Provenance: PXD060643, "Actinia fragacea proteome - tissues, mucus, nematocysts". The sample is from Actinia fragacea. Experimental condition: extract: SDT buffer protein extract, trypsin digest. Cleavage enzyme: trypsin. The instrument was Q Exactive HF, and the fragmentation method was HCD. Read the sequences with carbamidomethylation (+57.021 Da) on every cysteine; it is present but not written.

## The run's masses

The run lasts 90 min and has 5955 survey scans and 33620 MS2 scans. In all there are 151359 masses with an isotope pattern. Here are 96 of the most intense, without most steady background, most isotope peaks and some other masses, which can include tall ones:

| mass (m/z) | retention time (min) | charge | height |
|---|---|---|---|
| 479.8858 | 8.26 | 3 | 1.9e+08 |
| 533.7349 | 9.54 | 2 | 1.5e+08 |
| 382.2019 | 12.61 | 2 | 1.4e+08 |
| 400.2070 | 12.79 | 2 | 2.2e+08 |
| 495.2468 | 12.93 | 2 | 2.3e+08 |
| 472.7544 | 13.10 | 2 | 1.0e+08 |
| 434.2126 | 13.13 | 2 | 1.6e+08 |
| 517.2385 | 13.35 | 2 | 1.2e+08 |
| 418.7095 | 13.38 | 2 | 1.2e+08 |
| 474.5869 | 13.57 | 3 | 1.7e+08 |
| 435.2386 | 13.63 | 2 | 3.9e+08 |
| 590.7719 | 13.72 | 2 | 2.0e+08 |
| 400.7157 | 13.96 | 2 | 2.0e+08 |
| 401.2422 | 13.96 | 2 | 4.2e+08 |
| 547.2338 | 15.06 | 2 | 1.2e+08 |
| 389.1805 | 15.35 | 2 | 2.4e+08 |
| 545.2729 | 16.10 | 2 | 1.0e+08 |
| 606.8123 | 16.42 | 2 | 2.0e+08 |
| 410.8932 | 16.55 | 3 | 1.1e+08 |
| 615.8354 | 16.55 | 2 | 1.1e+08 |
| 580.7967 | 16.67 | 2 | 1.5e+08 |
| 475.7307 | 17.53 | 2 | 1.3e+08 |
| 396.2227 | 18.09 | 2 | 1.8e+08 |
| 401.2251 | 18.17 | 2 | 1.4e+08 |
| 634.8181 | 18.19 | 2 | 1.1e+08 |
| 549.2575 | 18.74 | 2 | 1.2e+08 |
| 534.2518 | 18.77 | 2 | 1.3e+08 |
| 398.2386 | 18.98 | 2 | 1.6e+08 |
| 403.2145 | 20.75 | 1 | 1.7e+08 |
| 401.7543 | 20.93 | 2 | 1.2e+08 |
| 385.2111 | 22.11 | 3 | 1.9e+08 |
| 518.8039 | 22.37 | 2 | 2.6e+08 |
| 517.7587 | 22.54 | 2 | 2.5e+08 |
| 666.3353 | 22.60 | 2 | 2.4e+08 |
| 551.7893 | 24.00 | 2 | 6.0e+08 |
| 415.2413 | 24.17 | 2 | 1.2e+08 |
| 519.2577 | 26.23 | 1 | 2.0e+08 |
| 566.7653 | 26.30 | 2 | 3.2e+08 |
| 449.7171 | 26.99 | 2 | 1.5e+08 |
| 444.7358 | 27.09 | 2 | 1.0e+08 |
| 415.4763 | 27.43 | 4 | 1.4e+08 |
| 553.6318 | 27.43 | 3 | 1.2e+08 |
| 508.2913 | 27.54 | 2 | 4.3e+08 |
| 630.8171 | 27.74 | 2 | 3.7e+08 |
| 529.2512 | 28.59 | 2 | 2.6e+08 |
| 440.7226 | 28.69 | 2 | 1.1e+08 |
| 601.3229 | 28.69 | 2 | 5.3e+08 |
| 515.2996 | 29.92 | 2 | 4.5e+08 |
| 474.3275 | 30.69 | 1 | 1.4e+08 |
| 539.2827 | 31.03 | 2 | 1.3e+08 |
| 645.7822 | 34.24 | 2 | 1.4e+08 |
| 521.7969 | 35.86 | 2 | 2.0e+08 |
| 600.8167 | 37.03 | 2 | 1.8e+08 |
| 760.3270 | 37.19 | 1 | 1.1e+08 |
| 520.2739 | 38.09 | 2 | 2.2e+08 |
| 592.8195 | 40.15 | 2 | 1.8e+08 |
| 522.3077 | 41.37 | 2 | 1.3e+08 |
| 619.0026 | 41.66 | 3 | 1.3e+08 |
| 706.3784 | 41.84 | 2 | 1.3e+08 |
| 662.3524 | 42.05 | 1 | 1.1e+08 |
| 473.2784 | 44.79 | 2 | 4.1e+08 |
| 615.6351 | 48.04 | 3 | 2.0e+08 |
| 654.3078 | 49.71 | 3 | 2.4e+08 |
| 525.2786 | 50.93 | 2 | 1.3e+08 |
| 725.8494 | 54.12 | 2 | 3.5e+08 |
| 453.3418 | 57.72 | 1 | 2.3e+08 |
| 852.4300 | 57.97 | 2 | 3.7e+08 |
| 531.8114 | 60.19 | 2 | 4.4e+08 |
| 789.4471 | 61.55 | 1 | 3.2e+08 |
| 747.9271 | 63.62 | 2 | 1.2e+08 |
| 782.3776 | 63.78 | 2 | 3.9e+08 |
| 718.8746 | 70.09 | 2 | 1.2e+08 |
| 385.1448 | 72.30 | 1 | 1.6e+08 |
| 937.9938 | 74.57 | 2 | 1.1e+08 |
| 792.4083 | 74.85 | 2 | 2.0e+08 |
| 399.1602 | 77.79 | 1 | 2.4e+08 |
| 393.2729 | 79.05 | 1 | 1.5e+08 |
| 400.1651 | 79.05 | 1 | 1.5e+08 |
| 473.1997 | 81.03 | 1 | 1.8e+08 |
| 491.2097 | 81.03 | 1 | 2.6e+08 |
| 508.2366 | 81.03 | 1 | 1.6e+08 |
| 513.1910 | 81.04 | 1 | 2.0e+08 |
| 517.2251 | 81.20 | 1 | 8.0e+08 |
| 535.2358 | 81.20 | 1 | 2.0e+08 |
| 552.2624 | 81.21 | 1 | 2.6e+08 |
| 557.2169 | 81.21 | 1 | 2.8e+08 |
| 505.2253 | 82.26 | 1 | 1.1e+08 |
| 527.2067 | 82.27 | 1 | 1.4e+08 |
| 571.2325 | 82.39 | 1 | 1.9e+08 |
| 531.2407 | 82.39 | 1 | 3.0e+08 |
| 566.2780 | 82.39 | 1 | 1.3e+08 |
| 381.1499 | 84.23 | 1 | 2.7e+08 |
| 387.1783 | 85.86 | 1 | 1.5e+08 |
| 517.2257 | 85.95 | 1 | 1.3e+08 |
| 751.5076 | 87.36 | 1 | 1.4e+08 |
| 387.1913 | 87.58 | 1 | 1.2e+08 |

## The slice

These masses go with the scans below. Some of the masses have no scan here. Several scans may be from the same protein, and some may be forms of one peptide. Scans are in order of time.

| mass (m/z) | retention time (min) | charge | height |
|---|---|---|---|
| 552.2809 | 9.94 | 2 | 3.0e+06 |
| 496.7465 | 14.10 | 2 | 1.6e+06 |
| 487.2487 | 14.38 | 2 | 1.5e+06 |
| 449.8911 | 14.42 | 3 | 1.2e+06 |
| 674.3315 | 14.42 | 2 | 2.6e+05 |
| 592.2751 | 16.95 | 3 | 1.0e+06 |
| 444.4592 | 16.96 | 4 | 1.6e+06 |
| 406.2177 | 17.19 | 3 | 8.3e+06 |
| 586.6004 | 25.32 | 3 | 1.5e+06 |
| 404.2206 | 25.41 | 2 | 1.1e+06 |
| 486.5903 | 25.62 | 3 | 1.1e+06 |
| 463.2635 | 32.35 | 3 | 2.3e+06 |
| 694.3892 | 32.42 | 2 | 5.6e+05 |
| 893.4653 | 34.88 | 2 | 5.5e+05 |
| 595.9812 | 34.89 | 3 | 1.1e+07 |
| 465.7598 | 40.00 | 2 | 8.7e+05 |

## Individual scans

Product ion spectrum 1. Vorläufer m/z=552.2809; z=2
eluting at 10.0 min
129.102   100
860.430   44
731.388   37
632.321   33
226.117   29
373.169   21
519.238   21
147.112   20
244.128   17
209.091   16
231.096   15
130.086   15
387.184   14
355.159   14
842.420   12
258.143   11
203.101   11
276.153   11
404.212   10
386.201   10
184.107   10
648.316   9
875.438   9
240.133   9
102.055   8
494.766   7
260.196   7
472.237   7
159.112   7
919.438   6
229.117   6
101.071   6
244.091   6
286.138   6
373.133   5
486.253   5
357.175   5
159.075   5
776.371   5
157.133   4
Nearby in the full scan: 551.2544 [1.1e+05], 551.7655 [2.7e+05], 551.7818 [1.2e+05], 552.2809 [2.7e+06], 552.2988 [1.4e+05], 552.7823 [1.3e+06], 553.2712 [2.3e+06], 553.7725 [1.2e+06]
Top hit: DKEVLDQEK
Match probability: 99%
Peak labels:
101.07 → Imm-Q
102.06 → Imm-E
129.10 → y(1)-H2O
130.09 → y(1)-NH3
147.11 → y(1)
226.12 → b(2)-H2O
229.12 → int(EV)
244.09 → int(DQ)
244.13 → b(2)
258.14 → y(2)-H2O
276.15 → y(2)
355.16 → b(3)-H2O
357.18 → int(LDQ)
373.13 → int(DQE)
373.17 → b(3)
386.20 → y(3)-H2O
387.18 → y(3)-NH3
404.21 → y(3)
472.24 → b(4)
486.25 → y(8)-NH3++
494.77 → y(8)++
519.24 → y(4)
632.32 → y(5)
731.39 → y(6)
842.42 → y(7)-H2O
860.43 → y(7)

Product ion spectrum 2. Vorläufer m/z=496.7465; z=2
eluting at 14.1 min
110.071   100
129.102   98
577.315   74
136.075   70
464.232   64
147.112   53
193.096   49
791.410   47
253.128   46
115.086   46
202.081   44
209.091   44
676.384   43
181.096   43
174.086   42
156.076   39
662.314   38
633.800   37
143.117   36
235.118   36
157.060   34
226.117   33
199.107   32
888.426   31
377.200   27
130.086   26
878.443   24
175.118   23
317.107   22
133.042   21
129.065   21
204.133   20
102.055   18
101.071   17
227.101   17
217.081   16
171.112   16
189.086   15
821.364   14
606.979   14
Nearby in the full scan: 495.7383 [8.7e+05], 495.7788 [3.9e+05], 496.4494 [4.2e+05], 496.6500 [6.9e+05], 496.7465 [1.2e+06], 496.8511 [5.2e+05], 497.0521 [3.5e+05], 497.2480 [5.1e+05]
Top hit: NSDVLSTEK
Match probability: 99%
Peak labels:
102.06 → Imm-E
129.10 → y(1)-H2O
130.09 → y(1)-NH3
147.11 → y(1)
174.09 → a(2)
202.08 → b(2)
317.11 → b(3)
377.20 → y(3)
464.23 → y(4)
577.32 → y(5)
676.38 → y(6)
791.41 → y(7)
878.44 → y(8)

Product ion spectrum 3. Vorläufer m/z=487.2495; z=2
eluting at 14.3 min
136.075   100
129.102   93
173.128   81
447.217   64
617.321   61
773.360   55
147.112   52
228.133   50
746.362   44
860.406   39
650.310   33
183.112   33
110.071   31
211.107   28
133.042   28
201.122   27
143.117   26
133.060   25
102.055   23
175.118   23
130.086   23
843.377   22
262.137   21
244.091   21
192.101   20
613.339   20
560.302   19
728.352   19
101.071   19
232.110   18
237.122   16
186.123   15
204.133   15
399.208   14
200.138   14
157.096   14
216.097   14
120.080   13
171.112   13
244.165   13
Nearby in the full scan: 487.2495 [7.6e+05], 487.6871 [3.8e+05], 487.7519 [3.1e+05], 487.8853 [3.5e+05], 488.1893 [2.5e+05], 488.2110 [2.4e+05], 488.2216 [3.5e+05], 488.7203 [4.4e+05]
Top hit: LNEGLGQDK
Match probability: 99%
Peak labels:
101.07 → Imm-Q
102.06 → Imm-E
129.10 → y(1)-H2O
130.09 → y(1)-NH3
147.11 → y(1)
200.14 → a(2)
211.11 → b(2)-NH3
228.13 → b(2)
262.14 → y(2)
447.22 → y(4)
560.30 → y(5)
617.32 → y(6)
728.35 → y(7)-H2O
746.36 → y(7)
843.38 → y(8)-NH3
860.41 → y(8)

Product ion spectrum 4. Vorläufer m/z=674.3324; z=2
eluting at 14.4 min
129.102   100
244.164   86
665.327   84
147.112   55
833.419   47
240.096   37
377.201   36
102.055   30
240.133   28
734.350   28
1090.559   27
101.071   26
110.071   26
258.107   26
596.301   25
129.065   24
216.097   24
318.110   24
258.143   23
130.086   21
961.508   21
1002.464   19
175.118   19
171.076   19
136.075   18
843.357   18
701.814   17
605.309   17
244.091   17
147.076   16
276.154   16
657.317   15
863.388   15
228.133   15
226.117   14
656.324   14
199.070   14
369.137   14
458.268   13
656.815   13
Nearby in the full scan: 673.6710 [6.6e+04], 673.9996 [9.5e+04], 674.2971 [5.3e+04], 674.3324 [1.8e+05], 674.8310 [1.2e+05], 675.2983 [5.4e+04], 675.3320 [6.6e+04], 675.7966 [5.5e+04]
Top hit: EQEKVELDTEK
Match probability: 99%
Peak labels:
101.07 → Imm-Q
102.06 → a(1)
129.10 → y(1)-H2O
130.09 → y(1)-NH3
147.11 → y(1)
240.10 → b(2)-H2O
258.11 → b(2)
258.14 → y(2)-H2O
276.15 → y(2)
369.14 → b(3)-H2O
377.20 → y(3)
596.30 → b(5)-H2O
605.31 → y(5)
665.33 → precursor-H2O++
734.35 → y(6)
833.42 → y(7)
961.51 → y(8)
1090.56 → y(9)

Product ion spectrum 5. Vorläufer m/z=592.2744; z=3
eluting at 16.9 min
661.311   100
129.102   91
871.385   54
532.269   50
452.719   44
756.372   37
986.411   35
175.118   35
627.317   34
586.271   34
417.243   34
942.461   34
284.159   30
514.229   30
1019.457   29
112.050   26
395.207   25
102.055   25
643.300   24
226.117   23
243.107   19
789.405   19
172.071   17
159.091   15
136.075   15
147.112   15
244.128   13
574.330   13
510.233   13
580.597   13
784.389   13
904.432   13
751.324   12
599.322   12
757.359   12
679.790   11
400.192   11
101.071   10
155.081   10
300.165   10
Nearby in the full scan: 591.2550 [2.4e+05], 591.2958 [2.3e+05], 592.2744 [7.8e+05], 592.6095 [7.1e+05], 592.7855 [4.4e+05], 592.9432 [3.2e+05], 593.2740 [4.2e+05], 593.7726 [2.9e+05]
Top hit: QRDNLEDDKEDLER
Match probability: 99%
Peak labels:
101.07 → a(1)
102.06 → Imm-E
175.12 → y(1)
244.13 → int(DK)
395.21 → y(6)++
400.19 → b(3)
417.24 → y(3)
452.72 → y(7)++
510.23 → y(8)++
514.23 → b(4)
532.27 → y(4)
586.27 → precursor-H2O+++
599.32 → a(5)
627.32 → b(5)
643.30 → y(5)-H2O
661.31 → y(5)
679.79 → b(11)++
789.41 → y(6)
871.39 → b(7)
904.43 → y(7)
986.41 → b(8)
1019.46 → y(8)

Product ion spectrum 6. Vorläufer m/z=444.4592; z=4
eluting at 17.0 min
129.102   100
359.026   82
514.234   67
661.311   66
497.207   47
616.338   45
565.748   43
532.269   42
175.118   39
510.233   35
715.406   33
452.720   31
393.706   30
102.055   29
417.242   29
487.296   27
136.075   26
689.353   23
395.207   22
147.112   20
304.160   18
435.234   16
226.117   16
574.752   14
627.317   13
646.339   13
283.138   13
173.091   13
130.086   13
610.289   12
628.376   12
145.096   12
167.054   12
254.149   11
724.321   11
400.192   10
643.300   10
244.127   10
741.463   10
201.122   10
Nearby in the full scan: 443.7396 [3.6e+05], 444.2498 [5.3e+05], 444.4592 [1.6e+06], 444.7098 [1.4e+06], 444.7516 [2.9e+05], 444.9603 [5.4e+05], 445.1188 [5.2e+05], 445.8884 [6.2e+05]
The same neutral mass as scan 5, in a different charge state and at about the same time. The peaks in common include that scan's b(5), y(1), y(3), y(4), y(5), y(6)++, y(7)++ and y(8)++.
Top hit: QRDNLEDDKEDLER
Match probability: 99%
Peak labels:
102.06 → Imm-E
175.12 → y(1)
244.13 → int(DK)
304.16 → y(2)
395.21 → y(6)++
400.19 → b(3)
417.24 → y(3)
452.72 → y(7)++
497.21 → b(4)-NH3
510.23 → y(8)++
514.23 → b(4)
532.27 → y(4)
565.75 → y(9)-H2O++
574.75 → y(9)++
610.29 → b(5)-NH3
627.32 → b(5)
643.30 → y(5)-H2O
661.31 → y(5)

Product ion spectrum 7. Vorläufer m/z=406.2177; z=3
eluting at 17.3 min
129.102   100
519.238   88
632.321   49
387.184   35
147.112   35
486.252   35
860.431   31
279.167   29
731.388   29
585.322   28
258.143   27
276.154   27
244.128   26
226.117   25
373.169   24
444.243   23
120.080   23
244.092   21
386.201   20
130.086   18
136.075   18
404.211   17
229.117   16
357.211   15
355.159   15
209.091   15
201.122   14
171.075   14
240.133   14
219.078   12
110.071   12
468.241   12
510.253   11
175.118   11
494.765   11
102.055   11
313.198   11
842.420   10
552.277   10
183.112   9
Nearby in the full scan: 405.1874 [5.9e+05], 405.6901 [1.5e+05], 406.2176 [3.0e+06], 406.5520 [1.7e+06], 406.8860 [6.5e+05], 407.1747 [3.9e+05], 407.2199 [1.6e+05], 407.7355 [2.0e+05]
Against scan 1, this peptide measures about 113.08 Da heavier. The peaks in common include scan 1's y(1), y(2), y(3), y(4), y(5), y(6), y(7) and y(8)++. Shifted by that mass: that scan's b(2) to 357.21 (b(3) here), b(3) to 486.25 (b(4) here), b(4) to 585.32 (b(5) here).
Top hit: LDKEVLDQEK
Match probability: 99%
Peak labels:
102.06 → Imm-E
129.10 → y(1)-H2O
130.09 → y(1)-NH3
147.11 → y(1)
201.12 → a(2)
229.12 → b(2)
244.09 → int(DQ)
244.13 → int(DK)
258.14 → y(2)-H2O
276.15 → y(2)
355.16 → int(DKE-H2O)
357.21 → b(3)
373.17 → int(DKE)
386.20 → y(3)-H2O
387.18 → y(3)-NH3
404.21 → y(3)
468.24 → b(4)-H2O
486.25 → b(4)
494.77 → y(8)++
519.24 → y(4)
552.28 → y(9)++
585.32 → b(5)
632.32 → y(5)
731.39 → y(6)
842.42 → y(7)-H2O
860.43 → y(7)

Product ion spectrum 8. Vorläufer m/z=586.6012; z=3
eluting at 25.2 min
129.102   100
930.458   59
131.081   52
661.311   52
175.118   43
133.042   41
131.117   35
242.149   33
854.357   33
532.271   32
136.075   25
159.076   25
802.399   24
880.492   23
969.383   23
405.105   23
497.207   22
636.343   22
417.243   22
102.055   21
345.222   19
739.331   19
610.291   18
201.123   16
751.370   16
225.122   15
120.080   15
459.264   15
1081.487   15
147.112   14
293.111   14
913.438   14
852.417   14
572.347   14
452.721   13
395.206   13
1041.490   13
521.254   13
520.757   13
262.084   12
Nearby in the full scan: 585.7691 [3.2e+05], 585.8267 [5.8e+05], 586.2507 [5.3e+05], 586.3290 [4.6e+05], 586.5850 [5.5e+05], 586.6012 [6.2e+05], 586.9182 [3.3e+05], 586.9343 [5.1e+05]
Relative to scan 5, this peptide measures about 17.02 Da lighter. The peaks in common include that scan's y(1), y(3), y(4), y(5), y(6)++ and y(7)++. Moved by the same mass: scan 5's b(4) to 497.21, b(5) to 610.29, b(7) to 854.36, b(8) to 969.38.
Top hit: [-17.0265]-QRDNLEDDKEDLER
Match probability: 99%
Peak labels:
102.06 → Imm-E
175.12 → y(1)
395.21 → y(6)++
417.24 → y(3)
452.72 → y(7)++
497.21 → b(4)
532.27 → y(4)
610.29 → b(5)
661.31 → y(5)
739.33 → b(6)
854.36 → b(7)
969.38 → b(8)
Probably co-isolated: SACEDLNDTDFEGRK, charge 3, m/z 586.25; its peaks: y(1) 147.11, b(2) 159.08, y(5) 636.34, y(6) 751.37, y(7) 852.42, y(9) 1081.49

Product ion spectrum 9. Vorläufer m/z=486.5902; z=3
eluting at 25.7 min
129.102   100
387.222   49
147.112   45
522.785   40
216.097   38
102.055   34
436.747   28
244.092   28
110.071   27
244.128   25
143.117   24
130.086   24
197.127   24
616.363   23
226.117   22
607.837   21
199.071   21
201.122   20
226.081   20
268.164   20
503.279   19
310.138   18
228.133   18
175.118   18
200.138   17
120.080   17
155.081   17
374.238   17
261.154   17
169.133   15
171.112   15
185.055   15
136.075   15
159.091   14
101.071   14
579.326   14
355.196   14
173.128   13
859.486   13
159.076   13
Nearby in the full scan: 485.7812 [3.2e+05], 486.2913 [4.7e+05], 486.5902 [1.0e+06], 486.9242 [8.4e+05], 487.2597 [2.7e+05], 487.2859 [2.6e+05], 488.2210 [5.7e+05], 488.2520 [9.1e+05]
Top hit: NEGLGQDKLELNK
Match probability: 99%
Peak labels:
101.07 → Imm-Q
102.06 → Imm-E
129.10 → y(1)-H2O
130.09 → y(1)-NH3
147.11 → y(1)
216.10 → a(2)
226.08 → b(2)-H2O
228.13 → int(GLG)
244.09 → b(2)
244.13 → y(2)-NH3
261.15 → y(2)
374.24 → y(3)
503.28 → y(4)
522.79 → y(9)++
579.33 → y(10)++
607.84 → y(11)++
616.36 → y(5)
859.49 → y(7)

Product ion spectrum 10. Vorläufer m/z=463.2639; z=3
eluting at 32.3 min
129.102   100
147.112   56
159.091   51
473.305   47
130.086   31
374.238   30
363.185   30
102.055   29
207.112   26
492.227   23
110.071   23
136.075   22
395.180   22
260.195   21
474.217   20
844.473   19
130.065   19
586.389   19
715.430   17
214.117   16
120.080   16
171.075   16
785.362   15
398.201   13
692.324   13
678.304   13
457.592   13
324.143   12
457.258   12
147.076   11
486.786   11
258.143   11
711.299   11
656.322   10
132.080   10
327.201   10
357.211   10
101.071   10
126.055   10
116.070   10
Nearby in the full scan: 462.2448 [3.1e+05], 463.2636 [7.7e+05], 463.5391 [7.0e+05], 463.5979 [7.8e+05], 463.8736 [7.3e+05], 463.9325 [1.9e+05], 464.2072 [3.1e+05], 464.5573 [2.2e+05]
Top hit: QSSLKEEIVNLK
Match probability: 99%
Peak labels:
101.07 → a(1)
102.06 → Imm-E
129.10 → y(1)-H2O
130.09 → y(1)-NH3
147.11 → y(1)
260.20 → y(2)
327.20 → int(IVN)
357.21 → y(3)-NH3
374.24 → y(3)
398.20 → b(4)-H2O
457.26 → precursor-H2O+++
457.59 → precursor-H2O+++ 13C
473.31 → y(4)
486.79 → y(8)++
586.39 → y(5)
656.32 → b(6)-NH3
715.43 → y(6)
785.36 → b(7)-NH3
844.47 → y(7)
Probably co-isolated: AWHVGCWESEK, charge 3, m/z 463.54; its peaks: y(3) 363.19, b(3) 395.18, y(4) 492.23, y(5) 678.30, b(6) 711.30

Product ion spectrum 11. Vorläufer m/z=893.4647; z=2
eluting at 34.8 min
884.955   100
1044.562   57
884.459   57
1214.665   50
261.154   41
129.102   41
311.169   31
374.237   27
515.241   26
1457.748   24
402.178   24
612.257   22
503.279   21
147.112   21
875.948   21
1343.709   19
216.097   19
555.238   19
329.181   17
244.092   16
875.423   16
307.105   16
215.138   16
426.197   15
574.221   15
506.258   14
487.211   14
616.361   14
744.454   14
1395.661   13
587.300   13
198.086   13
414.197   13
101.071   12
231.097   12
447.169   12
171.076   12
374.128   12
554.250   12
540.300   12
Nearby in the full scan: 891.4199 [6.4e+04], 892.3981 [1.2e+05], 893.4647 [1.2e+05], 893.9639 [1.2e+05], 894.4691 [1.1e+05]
Against scan 9, the neutral mass is about 328.17 Da heavier. Recurring here: scan 9's y(1), y(2), y(3), y(4) and y(5).
Top hit: QSLNEGLGQDKLELNK
Match probability: 99%
Peak labels:
101.07 → a(1)
129.10 → y(1)-H2O
147.11 → y(1)
198.09 → b(2)-H2O
216.10 → b(2)
244.09 → int(NE)
261.15 → y(2)
311.17 → b(3)-H2O
329.18 → b(3)
374.24 → y(3)
414.20 → int(LNEG)
426.20 → b(4)-NH3
503.28 → y(4)
554.25 → b(5)-H2O
555.24 → b(5)-NH3
612.26 → b(6)-NH3
616.36 → y(5)
744.45 → y(6)
884.46 → precursor-H2O++
884.96 → precursor-NH3++
1044.56 → y(9)
1214.67 → y(11)
1343.71 → y(12)
1395.66 → b(13)-NH3
1457.75 → y(13)

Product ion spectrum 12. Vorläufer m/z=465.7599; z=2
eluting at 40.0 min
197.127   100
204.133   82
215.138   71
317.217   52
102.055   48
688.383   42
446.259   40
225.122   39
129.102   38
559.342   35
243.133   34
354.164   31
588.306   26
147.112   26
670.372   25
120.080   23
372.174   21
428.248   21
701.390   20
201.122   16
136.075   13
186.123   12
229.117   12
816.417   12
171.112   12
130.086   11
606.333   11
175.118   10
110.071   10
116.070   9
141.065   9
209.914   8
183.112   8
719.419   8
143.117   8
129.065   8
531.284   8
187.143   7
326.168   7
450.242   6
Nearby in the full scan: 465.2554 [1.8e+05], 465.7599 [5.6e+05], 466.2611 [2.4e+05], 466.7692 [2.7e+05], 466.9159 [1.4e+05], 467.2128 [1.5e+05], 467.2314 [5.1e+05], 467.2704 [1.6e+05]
Top hit: ELELEIGK
Match probability: 99%
Peak labels:
102.06 → a(1)
129.10 → y(1)-H2O
130.09 → y(1)-NH3
143.12 → int(IG-CO)
147.11 → y(1)
171.11 → int(IG)
186.12 → y(2)-H2O
204.13 → y(2)
215.14 → a(2)
225.12 → b(2)-H2O
243.13 → b(2)
317.22 → y(3)
354.16 → b(3)-H2O
372.17 → b(3)
428.25 → y(4)-H2O
446.26 → y(4)
559.34 → y(5)
670.37 → y(6)-H2O
688.38 → y(6)

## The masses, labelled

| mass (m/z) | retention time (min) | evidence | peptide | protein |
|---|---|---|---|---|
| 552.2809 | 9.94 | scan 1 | DKEVLDQEK | Rootletin-like isoform X2 (A0A6P8HLA1) |
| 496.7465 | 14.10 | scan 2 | NSDVLSTEK | Rootletin-like isoform X2 (A0A6P8HLA1) |
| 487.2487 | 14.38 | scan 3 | LNEGLGQDK | Rootletin-like isoform X2 (A0A6P8HLA1) |
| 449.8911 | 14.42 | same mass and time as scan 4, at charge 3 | EQEKVELDTEK | Rootletin-like isoform X2 (A0A6P8HLA1) |
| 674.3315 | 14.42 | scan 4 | EQEKVELDTEK | Rootletin-like isoform X2 (A0A6P8HLA1) |
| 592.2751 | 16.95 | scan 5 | QRDNLEDDKEDLER | Rootletin-like isoform X2 (A0A6P8HLA1) |
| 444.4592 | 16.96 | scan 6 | QRDNLEDDKEDLER | Rootletin-like isoform X2 (A0A6P8HLA1) |
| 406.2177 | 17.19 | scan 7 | LDKEVLDQEK | Rootletin-like isoform X2 (A0A6P8HLA1) |
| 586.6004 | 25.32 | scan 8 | [-17.0265]-QRDNLEDDKEDLER | Rootletin-like isoform X2 (A0A6P8HLA1) |
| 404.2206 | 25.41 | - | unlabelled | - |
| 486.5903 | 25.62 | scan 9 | NEGLGQDKLELNK | Rootletin-like isoform X2 (A0A6P8HLA1) |
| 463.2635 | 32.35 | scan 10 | QSSLKEEIVNLK | Rootletin-like isoform X2 (A0A6P8HLA1) |
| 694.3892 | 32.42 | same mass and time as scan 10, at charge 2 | QSSLKEEIVNLK | Rootletin-like isoform X2 (A0A6P8HLA1) |
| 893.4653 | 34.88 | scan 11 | QSLNEGLGQDKLELNK | Rootletin-like isoform X2 (A0A6P8HLA1) |
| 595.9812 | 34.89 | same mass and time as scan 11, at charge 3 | QSLNEGLGQDKLELNK | Rootletin-like isoform X2 (A0A6P8HLA1) |
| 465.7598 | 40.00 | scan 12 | ELELEIGK | Rootletin-like isoform X2 (A0A6P8HLA1) |

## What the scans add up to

- Scans 1, 2, 3, 4, 5, 6, 7, 8, 9, 10, 11 and 12: 10 peptides of Rootletin-like isoform X2 (LOC116290534, A0A6P8HLA1, Actinia tenebrosa). These scans cover residues 626-634, 668-681, 704-715, 723-732, 748-755, 771-786 and 820-830 of its 2150 residues.